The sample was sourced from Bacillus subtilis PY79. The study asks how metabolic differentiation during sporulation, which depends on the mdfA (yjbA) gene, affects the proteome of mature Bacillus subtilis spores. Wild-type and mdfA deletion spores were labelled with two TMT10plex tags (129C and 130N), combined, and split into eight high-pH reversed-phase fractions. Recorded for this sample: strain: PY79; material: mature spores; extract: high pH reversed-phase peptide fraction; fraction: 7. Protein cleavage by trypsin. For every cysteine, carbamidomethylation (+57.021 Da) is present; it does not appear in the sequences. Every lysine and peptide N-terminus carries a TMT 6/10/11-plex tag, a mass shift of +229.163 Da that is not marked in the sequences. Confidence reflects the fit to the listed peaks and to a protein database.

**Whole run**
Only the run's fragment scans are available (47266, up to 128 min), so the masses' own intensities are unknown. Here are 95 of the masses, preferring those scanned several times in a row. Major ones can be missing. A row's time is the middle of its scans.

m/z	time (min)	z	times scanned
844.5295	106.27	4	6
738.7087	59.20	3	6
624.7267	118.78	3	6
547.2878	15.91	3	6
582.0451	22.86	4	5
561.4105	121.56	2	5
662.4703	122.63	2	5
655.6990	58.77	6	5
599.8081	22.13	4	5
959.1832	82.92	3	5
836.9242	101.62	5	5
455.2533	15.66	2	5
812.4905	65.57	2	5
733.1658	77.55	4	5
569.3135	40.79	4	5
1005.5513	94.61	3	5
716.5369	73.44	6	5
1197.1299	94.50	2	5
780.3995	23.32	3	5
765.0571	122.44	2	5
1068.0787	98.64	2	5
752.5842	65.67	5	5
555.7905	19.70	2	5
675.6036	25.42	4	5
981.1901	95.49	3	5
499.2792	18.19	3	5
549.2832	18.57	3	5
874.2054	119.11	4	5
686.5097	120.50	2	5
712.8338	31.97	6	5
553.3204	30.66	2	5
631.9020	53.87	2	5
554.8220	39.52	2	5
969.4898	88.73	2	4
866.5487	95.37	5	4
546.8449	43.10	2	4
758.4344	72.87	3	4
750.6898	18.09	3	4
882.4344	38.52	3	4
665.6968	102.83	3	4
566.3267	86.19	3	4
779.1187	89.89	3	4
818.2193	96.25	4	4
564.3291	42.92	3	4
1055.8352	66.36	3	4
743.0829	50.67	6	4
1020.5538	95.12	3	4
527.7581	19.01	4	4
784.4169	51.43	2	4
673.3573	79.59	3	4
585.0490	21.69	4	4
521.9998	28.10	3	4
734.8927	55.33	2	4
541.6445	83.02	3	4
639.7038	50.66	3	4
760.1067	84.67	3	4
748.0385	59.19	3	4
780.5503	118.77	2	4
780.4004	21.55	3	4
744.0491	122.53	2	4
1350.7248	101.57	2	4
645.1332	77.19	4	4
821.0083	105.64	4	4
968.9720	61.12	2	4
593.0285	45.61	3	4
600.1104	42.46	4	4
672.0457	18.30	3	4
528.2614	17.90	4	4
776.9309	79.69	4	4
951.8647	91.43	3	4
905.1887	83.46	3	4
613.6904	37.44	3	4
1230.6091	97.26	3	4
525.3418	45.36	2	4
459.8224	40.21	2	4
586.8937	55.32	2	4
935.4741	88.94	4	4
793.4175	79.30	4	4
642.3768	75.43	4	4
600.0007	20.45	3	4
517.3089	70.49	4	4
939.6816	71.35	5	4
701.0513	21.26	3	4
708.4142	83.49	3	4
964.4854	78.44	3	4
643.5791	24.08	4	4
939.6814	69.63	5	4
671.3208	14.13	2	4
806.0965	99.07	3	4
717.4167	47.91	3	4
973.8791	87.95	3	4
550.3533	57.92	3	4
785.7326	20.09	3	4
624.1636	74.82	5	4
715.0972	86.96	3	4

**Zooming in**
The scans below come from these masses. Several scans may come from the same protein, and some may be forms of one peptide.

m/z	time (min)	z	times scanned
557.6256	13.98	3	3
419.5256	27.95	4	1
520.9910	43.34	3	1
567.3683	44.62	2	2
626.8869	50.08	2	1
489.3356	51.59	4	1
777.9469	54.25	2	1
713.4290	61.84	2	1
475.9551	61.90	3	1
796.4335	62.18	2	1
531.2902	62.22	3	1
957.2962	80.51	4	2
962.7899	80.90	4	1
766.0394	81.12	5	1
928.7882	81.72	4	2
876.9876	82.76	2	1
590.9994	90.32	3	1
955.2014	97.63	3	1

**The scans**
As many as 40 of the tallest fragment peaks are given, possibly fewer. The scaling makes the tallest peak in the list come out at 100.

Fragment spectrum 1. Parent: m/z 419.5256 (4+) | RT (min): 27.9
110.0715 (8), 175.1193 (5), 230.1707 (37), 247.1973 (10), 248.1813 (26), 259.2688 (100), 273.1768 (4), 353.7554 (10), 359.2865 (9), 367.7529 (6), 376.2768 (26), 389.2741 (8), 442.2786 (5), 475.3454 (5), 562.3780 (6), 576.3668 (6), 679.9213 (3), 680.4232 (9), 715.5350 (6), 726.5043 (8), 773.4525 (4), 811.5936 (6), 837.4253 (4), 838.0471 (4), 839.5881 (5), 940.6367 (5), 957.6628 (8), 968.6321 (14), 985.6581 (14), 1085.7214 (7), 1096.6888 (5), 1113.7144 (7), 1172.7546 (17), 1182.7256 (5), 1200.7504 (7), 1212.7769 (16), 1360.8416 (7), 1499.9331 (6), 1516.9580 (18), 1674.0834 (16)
First choice: RKIEQSVK
Estimated confidence: very strong, 98%
Close rivals: none found
Assignments: 230.1707 is whole tag, 273.1768 is y3-NH3++, 376.2768 is y1, 475.3454 is y2, 562.3780 is y3, 715.5350 is a2, 726.5043 is b2-NH3, 838.0471 is precursor++, 839.5881 is b3-NH3, 957.6628 is a4, 968.6321 is b4-NH3, 985.6581 is b4, 1085.7214 is a5, 1096.6888 is b5-NH3, 1113.7144 is b5, 1172.7546 is a6, 1200.7504 is b6

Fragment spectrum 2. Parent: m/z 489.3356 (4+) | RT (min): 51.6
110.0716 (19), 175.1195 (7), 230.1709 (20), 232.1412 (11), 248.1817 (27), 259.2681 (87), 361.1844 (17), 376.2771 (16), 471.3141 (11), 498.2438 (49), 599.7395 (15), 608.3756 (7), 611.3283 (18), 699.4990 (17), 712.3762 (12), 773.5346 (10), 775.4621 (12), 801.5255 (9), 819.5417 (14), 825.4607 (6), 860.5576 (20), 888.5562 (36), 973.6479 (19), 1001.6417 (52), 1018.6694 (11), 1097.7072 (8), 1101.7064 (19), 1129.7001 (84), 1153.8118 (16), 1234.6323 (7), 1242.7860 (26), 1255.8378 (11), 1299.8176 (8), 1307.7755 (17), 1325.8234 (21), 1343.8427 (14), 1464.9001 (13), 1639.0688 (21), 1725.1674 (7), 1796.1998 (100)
First choice: DKVPKPLLK
Estimated confidence: strong, 90%
Close rivals: none found
Assignments: 230.1709 is whole tag, 376.2771 is y1, 699.4990 is y4, 773.5346 is a3, 801.5255 is b3, 1153.8118 is y6, 1255.8378 is b5

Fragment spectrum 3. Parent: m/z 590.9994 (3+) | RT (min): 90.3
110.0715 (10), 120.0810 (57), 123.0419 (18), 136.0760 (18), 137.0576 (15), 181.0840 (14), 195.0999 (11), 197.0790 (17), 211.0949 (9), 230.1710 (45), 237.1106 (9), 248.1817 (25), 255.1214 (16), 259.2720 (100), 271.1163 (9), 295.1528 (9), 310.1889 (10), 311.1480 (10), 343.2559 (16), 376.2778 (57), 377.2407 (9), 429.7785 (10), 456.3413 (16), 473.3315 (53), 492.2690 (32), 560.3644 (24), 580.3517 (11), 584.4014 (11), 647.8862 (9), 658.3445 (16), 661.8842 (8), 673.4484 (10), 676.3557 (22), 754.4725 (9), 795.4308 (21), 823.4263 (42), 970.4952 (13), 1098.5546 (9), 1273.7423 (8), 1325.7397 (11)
First choice: FDPSFFQISPK
Estimated confidence: very strong, 99%
Close rivals: none found
Assignments: 120.0810 is imm F, 230.1710 is whole tag, 376.2778 is y1, 377.2407 is b1, 473.3315 is y2, 492.2690 is b2, 560.3644 is y3, 658.3445 is b4-H2O, 673.4484 is y4, 676.3557 is b4, 795.4308 is a5, 823.4263 is b5, 970.4952 is b6, 1098.5546 is b7

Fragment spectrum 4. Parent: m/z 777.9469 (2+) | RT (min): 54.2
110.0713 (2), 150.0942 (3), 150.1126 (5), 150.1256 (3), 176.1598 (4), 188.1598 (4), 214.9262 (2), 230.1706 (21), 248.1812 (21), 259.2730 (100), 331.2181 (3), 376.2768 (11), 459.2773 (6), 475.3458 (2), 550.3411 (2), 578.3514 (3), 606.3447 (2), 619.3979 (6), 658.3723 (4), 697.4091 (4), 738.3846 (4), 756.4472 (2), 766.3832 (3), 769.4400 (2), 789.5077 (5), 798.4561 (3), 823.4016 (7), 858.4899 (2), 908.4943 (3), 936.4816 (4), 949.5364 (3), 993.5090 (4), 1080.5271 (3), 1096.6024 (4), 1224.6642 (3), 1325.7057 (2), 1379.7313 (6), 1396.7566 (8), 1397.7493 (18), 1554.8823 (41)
First choice: TQFCGIGSVK
Estimated confidence: strong, 90%
Close rivals: none found
Assignments: 230.1706 is whole tag, 331.2181 is b1, 376.2768 is y1, 459.2773 is b2, 475.3458 is y2, 578.3514 is a3, 606.3447 is b3, 619.3979 is y4, 738.3846 is a4, 766.3832 is b4, 769.4400 is precursor-NH3++, 789.5077 is y6, 823.4016 is b5, 908.4943 is a6, 936.4816 is b6, 949.5364 is y7, 993.5090 is b7, 1080.5271 is b8, 1096.6024 is y8, 1224.6642 is y9, 1554.8823 is precursor

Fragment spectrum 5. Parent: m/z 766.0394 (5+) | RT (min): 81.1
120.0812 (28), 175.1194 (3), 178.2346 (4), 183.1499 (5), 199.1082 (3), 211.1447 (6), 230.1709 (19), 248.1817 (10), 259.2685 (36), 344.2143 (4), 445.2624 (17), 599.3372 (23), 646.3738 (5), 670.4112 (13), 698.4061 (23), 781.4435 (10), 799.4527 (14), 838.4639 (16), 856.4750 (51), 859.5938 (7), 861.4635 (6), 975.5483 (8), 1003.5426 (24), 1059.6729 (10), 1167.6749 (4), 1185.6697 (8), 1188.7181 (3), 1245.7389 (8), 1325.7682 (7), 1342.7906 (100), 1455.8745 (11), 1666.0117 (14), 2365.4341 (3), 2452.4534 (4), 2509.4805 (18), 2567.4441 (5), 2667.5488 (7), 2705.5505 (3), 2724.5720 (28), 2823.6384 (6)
First choice: NTPGVTGFVGSAGSGSKPTPLLPGEAETILKR
Estimated confidence: very strong, 99%
Close rivals: none found
Assignments: 120.0812 is imm F, 175.1194 is y1, 183.1499 is int(PL-CO), 199.1082 is int(TP), 211.1447 is int(PL), 230.1709 is whole tag, 344.2143 is b1, 445.2624 is b2, 599.3372 is b4, 670.4112 is a5, 698.4061 is b5, 781.4435 is b6-H2O, 799.4527 is b6, 838.4639 is b7-H2O, 856.4750 is b7, 859.5938 is y5, 975.5483 is a8, 1003.5426 is b8, 1059.6729 is y7, 1188.7181 is y8, 1245.7389 is y9, 1325.7682 is y10-NH3, 1342.7906 is y10, 1455.8745 is y11, 1666.0117 is y13, 2365.4341 is y18, 2452.4534 is y19, 2509.4805 is y20, 2667.5488 is y22, 2724.5720 is y23, 2823.6384 is y24

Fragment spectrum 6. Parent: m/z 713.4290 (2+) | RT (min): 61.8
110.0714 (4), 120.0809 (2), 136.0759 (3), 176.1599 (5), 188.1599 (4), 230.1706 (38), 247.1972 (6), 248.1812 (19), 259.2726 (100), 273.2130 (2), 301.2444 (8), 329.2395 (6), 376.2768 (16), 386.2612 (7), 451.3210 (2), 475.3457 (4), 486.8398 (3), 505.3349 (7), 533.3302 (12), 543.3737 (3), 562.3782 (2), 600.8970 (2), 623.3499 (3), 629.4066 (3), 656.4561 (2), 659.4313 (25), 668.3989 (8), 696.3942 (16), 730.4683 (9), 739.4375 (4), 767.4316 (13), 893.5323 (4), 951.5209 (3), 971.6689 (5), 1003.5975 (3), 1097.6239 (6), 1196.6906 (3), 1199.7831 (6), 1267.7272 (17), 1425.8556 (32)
First choice: VGFYAPSVK
Estimated confidence: very strong, 99%
Close rivals: none found
Assignments: 120.0809 is imm F, 136.0759 is imm Y, 230.1706 is whole tag, 301.2444 is a1, 329.2395 is b1, 376.2768 is y1, 386.2612 is b2, 475.3457 is y2, 505.3349 is a3, 533.3302 is b3, 562.3782 is y3, 659.4313 is y4, 668.3989 is a4, 696.3942 is b4, 730.4683 is y5, 739.4375 is a5, 767.4316 is b5, 893.5323 is y6, 951.5209 is b7, 1097.6239 is y8, 1425.8556 is precursor

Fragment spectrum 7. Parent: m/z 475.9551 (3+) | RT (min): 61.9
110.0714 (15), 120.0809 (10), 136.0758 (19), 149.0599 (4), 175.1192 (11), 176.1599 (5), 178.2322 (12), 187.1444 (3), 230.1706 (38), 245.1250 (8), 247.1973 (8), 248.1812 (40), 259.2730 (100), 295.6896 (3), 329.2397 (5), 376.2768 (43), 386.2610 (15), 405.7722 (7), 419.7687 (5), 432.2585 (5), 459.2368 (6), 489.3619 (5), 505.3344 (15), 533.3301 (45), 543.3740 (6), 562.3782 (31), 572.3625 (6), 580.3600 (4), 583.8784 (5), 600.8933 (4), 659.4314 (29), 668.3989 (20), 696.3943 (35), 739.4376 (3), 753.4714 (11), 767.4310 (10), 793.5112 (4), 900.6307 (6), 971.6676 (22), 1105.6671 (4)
Same neutral mass as scan 6, at another charge and at about the same time. Recurring here: scan 6's b1, b2, b3, b4, b5, y1, y3 and y4.
First choice: VGFYAPSVK
Estimated confidence: very strong, 99%
Close rivals: none found
Assignments: 120.0809 is imm F, 136.0758 is imm Y, 230.1706 is whole tag, 329.2397 is b1, 376.2768 is y1, 386.2610 is b2, 505.3344 is a3, 533.3301 is b3, 562.3782 is y3, 659.4314 is y4, 668.3989 is a4, 696.3943 is b4, 739.4376 is a5, 767.4310 is b5

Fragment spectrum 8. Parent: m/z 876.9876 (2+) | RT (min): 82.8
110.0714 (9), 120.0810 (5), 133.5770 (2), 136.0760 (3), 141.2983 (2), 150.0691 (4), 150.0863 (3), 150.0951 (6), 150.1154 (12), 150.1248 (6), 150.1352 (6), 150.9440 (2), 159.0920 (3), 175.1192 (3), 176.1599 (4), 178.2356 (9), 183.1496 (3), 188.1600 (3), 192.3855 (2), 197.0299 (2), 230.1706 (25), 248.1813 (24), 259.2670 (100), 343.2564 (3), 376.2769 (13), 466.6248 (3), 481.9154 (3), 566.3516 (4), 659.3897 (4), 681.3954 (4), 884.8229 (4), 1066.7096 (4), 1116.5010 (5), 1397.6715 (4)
First choice: no confident match

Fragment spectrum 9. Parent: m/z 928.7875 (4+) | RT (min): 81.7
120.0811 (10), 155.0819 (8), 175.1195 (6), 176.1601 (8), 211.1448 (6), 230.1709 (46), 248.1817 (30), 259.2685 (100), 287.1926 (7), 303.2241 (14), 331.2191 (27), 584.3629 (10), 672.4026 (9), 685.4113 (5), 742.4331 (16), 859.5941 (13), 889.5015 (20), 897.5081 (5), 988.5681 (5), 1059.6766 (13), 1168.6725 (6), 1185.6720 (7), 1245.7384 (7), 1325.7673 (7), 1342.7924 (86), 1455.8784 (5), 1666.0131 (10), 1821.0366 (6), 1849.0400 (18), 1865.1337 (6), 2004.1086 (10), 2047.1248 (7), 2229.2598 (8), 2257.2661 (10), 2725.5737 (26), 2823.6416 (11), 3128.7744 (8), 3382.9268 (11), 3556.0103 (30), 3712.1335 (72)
Relative to scan 5, this peptide measures about 114.04 Da lighter. Recurring here: scan 5's y1, y5, y7, y9, y10, y11, y13 and y24. Shifted by that mass: that scan's b2 to 331.2191 (b1 here), b5 to 584.3629 (b4 here), b6 to 685.4113 (b5 here), b7 to 742.4331 (b6 here), b8 to 889.5015 (b7 here).
First choice: TPGVTGFVGSAGSGSKPTPLLPGEAETILKR
Estimated confidence: strong, 90%
Close rivals: none found
Assignments: 120.0811 is imm F, 155.0819 is int(PG), 175.1195 is y1, 211.1448 is int(PL), 230.1709 is whole tag, 303.2241 is a1, 331.2191 is b1, 584.3629 is b4, 685.4113 is b5, 742.4331 is b6, 859.5941 is y5, 889.5015 is b7, 988.5681 is b8, 1059.6766 is y7, 1185.6720 is b21++, 1245.7384 is y9, 1325.7673 is y10-NH3, 1342.7924 is y10, 1455.8784 is y11, 1666.0131 is y13, 1821.0366 is a16, 1849.0400 is b16, 2047.1248 is b18, 2229.2598 is a20, 2257.2661 is b20, 2823.6416 is y24, 3128.7744 is y27, 3712.1335 is precursor

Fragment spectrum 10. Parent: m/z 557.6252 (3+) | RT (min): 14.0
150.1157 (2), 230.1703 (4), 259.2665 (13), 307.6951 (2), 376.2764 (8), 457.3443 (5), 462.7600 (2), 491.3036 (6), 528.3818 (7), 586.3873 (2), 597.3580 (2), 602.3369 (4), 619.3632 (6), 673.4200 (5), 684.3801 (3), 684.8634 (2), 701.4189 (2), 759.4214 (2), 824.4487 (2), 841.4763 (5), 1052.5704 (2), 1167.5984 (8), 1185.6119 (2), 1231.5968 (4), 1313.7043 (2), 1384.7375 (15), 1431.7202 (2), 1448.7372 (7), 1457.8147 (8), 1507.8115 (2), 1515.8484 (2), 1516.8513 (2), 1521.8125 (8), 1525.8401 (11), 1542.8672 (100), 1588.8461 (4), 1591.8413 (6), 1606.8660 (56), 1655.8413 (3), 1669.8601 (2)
First choice: RVESM(ox)GM(ox)QDK
Estimated confidence: strong, 90%
Close rivals: none found
Assignments: 230.1703 is whole tag, 307.6951 is b3++, 376.2764 is y1, 457.3443 is a2, 491.3036 is y2, 586.3873 is a3, 597.3580 is b3-NH3, 602.3369 is y3-NH3, 619.3632 is y3, 673.4200 is a4, 701.4189 is b4, 759.4214 is y5-CH4SO, 841.4763 is b6-CH4SO, 1231.5968 is b9-CH4SO

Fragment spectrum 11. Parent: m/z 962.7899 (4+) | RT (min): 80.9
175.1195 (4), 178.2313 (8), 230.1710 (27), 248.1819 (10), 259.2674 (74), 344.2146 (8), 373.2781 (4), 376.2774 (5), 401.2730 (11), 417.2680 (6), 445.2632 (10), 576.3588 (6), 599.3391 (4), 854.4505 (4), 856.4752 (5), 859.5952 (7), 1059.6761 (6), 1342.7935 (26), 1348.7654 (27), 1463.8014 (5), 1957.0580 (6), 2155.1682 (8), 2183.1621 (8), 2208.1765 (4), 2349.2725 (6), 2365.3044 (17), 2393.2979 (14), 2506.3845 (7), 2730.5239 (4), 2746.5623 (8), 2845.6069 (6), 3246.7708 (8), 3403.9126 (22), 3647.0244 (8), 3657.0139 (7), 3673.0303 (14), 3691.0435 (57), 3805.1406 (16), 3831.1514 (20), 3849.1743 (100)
First choice: unassigned

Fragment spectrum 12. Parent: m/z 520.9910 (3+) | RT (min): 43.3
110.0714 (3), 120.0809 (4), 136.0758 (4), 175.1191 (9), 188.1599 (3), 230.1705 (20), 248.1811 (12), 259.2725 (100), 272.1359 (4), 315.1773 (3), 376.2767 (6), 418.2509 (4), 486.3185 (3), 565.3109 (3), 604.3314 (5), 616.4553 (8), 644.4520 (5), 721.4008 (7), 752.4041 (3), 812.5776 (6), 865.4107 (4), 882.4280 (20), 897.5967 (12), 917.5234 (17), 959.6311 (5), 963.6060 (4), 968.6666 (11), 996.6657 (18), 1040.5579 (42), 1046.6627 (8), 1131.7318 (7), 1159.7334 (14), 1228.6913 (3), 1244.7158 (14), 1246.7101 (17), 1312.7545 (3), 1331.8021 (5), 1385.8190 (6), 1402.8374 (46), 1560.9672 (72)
First choice: GKPVGVYIGGR
Estimated confidence: very strong, 99%
Close rivals: none found
Assignments: 136.0758 is imm Y, 175.1191 is y1, 230.1705 is whole tag, 272.1359 is y3-NH3, 565.3109 is y5, 616.4553 is a2, 644.4520 is b2, 721.4008 is y7, 897.5967 is b5, 917.5234 is y9, 968.6666 is a6, 996.6657 is b6, 1131.7318 is a7, 1159.7334 is b7, 1560.9672 is precursor

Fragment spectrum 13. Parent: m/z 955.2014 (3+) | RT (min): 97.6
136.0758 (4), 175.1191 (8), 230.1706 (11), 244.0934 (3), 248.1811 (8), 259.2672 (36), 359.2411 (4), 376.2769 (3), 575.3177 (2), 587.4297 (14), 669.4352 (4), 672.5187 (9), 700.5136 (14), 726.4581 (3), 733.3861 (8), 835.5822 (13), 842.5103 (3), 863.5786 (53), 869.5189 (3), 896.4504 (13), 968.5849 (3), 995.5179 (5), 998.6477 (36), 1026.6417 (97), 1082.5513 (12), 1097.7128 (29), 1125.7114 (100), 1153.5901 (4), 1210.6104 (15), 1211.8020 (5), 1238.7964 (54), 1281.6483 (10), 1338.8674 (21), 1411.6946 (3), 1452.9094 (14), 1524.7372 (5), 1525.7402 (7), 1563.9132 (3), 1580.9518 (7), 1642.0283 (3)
First choice: KIYYVIVNEAGASVYSASELAR isolated at M+2
Estimated confidence: very strong, 99%
Close rivals: none found
Assignments: 136.0758 is imm Y, 175.1191 is y1, 230.1706 is whole tag, 244.0934 is int(NE), 359.2411 is y3, 575.3177 is y5, 587.4297 is b1, 669.4352 is b7++, 672.5187 is a2, 700.5136 is b2, 726.4581 is b8++, 733.3861 is y7, 835.5822 is a3, 863.5786 is b3, 896.4504 is y8, 995.5179 is y9, 998.6477 is a4, 1026.6417 is b4, 1082.5513 is y10, 1097.7128 is a5, 1125.7114 is b5, 1153.5901 is y11, 1210.6104 is y12, 1238.7964 is b6, 1281.6483 is y13, 1524.7372 is y15, 1525.7402 is y15 isotope, 1563.9132 is b9-NH3, 1580.9518 is b9

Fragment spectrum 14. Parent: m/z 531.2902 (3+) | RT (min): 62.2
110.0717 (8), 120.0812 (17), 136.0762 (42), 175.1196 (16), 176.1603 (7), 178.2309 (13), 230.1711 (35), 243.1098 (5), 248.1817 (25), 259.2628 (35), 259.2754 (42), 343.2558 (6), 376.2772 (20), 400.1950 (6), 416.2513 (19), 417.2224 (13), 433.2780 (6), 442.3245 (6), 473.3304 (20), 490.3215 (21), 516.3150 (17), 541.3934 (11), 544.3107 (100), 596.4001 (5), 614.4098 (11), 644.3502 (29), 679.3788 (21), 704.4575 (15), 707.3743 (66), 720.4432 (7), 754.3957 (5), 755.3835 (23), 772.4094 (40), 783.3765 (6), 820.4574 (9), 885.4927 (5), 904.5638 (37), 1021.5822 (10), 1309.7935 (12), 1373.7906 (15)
First choice: WQYIQNLNQR
Estimated confidence: very strong, 99%
Close rivals: none found
Assignments: 136.0762 is imm Y, 175.1196 is y1, 230.1711 is whole tag, 243.1098 is int(QN), 400.1950 is y3-NH3, 416.2513 is b1, 417.2224 is y3, 516.3150 is a2, 544.3107 is b2, 644.3502 is y5, 679.3788 is a3, 707.3743 is b3, 755.3835 is y6-NH3, 772.4094 is y6, 820.4574 is b4, 885.4927 is y7

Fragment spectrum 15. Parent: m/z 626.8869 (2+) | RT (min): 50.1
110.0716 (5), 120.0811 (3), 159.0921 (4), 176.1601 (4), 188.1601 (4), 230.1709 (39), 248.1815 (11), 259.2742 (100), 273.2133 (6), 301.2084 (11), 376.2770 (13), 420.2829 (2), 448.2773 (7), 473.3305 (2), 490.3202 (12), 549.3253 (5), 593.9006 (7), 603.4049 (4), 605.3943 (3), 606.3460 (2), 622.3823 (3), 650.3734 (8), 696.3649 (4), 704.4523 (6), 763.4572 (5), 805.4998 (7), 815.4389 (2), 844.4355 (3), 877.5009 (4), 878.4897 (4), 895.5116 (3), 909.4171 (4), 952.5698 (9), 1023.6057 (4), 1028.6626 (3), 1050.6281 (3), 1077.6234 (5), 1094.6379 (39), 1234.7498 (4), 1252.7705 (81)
First choice: AFTTLNK
Estimated confidence: very strong, 99%
Close rivals: none found
Assignments: 120.0811 is imm F, 230.1709 is whole tag, 273.2133 is a1, 301.2084 is b1, 376.2770 is y1, 420.2829 is a2, 448.2773 is b2, 490.3202 is y2, 549.3253 is b3, 603.4049 is y3, 622.3823 is a4, 650.3734 is b4, 704.4523 is y4, 763.4572 is b5, 805.4998 is y5, 877.5009 is b6, 952.5698 is y6, 1252.7705 is precursor

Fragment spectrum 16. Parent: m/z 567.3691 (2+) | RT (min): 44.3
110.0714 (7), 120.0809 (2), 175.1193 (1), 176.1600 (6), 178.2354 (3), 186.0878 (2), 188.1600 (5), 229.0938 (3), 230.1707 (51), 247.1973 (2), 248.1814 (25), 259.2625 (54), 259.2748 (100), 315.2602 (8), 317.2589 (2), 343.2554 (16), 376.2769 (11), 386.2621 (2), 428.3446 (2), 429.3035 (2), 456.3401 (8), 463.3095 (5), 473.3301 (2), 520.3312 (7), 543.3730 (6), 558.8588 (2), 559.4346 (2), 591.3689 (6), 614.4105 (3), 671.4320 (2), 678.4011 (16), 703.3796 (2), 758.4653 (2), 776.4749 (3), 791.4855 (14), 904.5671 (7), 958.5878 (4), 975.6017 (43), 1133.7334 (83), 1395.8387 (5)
First choice: LLSAGSK
Estimated confidence: strong, 95%
Close rivals: none found
Assignments: 230.1707 is whole tag, 315.2602 is a1, 343.2554 is b1, 376.2769 is y1, 428.3446 is a2, 456.3401 is b2, 463.3095 is y2, 520.3312 is y3, 543.3730 is b3, 558.8588 is precursor-NH3++, 591.3689 is y4, 614.4105 is b4, 671.4320 is b5, 678.4011 is y5, 758.4653 is b6, 791.4855 is y6, 1133.7334 is precursor

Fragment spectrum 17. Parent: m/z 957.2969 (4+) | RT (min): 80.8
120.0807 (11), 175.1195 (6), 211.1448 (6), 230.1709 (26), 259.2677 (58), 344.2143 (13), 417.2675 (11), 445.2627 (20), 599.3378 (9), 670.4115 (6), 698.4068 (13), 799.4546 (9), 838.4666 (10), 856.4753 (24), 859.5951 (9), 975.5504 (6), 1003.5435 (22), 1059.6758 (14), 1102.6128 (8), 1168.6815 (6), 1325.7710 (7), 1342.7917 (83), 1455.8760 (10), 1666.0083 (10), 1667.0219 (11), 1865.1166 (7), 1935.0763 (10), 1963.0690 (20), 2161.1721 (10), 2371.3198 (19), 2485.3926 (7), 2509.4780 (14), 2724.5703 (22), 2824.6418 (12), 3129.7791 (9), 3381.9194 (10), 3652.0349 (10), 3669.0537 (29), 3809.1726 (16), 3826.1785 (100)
The same neutral mass as scan 5, at another charge and at about the same time. Recurring here: that scan's y1, y5, y7, y10, y11, y13, y20 and y23.
First choice: NTPGVTGFVGSAGSGSKPTPLLPGEAETILKR
Estimated confidence: very strong, 99%
Close rivals: none found
Assignments: 120.0807 is imm F, 175.1195 is y1, 211.1448 is int(PL), 230.1709 is whole tag, 344.2143 is b1, 417.2675 is a2, 445.2627 is b2, 599.3378 is b4, 670.4115 is a5, 698.4068 is b5, 799.4546 is b6, 838.4666 is b7-H2O, 856.4753 is b7, 859.5951 is y5, 975.5504 is a8, 1003.5435 is b8, 1059.6758 is y7, 1102.6128 is b9, 1325.7710 is y10-NH3, 1342.7917 is y10, 1455.8760 is y11, 1666.0083 is y13, 1667.0219 is y13 isotope, 1935.0763 is a17, 1963.0690 is b17, 2161.1721 is b19, 2371.3198 is b21, 2509.4780 is y20, 2724.5703 is y23, 3381.9194 is y30, 3826.1785 is precursor

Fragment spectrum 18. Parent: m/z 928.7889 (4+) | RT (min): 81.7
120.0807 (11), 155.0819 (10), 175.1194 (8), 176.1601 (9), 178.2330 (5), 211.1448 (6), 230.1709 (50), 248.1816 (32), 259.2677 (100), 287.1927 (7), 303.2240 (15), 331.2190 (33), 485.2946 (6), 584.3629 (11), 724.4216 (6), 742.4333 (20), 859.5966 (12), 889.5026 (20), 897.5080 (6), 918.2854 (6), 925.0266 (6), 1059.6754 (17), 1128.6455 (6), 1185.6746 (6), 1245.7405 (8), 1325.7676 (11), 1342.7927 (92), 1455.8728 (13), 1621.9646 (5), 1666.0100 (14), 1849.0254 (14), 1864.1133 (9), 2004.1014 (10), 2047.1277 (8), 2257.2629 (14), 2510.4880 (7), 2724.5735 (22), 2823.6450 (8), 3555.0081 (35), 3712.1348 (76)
The same precursor as scan 9 and at about the same time. Shared peaks include scan 9's y1, y5, y7, y9, y10, y11, y13 and y24.
First choice: TPGVTGFVGSAGSGSKPTPLLPGEAETILKR
Estimated confidence: strong, 90%
Close rivals: none found
Assignments: 120.0807 is imm F, 155.0819 is int(PG), 175.1194 is y1, 211.1448 is int(PL), 230.1709 is whole tag, 303.2240 is a1, 331.2190 is b1, 485.2946 is b3, 584.3629 is b4, 724.4216 is b6-H2O, 742.4333 is b6, 859.5966 is y5, 889.5026 is b7, 1059.6754 is y7, 1185.6746 is b21++, 1245.7405 is y9, 1325.7676 is y10-NH3, 1342.7927 is y10, 1455.8728 is y11, 1666.0100 is y13, 1849.0254 is b16, 1864.1133 is y15, 2047.1277 is b18, 2257.2629 is b20, 2724.5735 is y23, 2823.6450 is y24, 3712.1348 is precursor

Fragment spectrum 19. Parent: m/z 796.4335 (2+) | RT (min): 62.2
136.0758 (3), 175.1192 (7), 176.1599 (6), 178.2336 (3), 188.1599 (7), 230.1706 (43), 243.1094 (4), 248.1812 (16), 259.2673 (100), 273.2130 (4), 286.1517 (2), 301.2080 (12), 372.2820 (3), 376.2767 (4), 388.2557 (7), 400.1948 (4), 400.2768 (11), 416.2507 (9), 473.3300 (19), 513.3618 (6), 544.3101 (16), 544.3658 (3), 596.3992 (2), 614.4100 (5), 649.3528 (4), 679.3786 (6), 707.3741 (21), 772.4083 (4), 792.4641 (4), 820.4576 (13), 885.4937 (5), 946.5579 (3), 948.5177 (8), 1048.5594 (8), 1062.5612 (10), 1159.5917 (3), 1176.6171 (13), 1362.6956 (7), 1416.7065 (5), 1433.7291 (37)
Same neutral mass as scan 14, in a different charge state and at about the same time. Recurring here: that scan's b1, b2, b3, b4, y1, y6 and y7.
First choice: WQYIQNLNQR
Estimated confidence: very strong, 99%
Close rivals: none found
Assignments: 136.0758 is imm Y, 175.1192 is y1, 230.1706 is whole tag, 286.1517 is y2-NH3, 388.2557 is a1, 400.1948 is y3-NH3, 416.2507 is b1, 544.3101 is b2, 679.3786 is a3, 707.3741 is b3, 772.4083 is y6, 792.4641 is a4, 820.4576 is b4, 885.4937 is y7, 948.5177 is b5, 1048.5594 is y8, 1062.5612 is b6, 1159.5917 is y9-NH3, 1176.6171 is y9

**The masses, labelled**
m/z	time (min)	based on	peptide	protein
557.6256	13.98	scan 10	RVESM(ox)GM(ox)QDK	nusG
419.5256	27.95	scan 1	RKIEQSVK	ydcI
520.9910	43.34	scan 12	GKPVGVYIGGR	pksJ
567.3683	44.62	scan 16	LLSAGSK	pksJ
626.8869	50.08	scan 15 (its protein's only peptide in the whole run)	AFTTLNK	ywjA (rests on one peptide)
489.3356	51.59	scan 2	DKVPKPLLK	ydcI
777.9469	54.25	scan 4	TQFCGIGSVK	pksJ (or a close relative)
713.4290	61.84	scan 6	VGFYAPSVK	pksJ
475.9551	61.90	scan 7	VGFYAPSVK	pksJ
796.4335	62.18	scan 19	WQYIQNLNQR	ydcI
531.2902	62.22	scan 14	WQYIQNLNQR	ydcI
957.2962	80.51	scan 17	NTPGVTGFVGSAGSGSKPTPLLPGEAETILKR	nusG
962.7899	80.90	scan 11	unknown	-
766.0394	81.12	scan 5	NTPGVTGFVGSAGSGSKPTPLLPGEAETILKR	nusG
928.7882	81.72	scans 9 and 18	TPGVTGFVGSAGSGSKPTPLLPGEAETILKR	nusG
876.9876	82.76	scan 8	unknown	-
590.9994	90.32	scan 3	FDPSFFQISPK	pksJ
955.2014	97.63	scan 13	KIYYVIVNEAGASVYSASELAR isolated at M+2	ydcI

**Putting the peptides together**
- Scans 1, 2, 13, 14 and 19: 4 peptides of Uncharacterized protein YdcI (ydcI, O31489). These scans cover residues 61-70, 90-97, 404-425 and 629-637 of its 719 residues.
- Scans 3, 4, 6, 7, 12 and 16: 5 peptides of Polyketide synthase PksJ (pksJ, P40806). These scans cover residues 1828-1838, 2034-2042, 2094-2103, 3091-3097 and 4687-4697 of its 5043 residues. 1 of the peptides could also come from a close relative.
- Scans 5, 9, 10, 17 and 18: 3 peptides of Transcription termination/antitermination protein NusG (nusG, Q06795). These scans cover residues 25-34 and 81-112 of its 177 residues.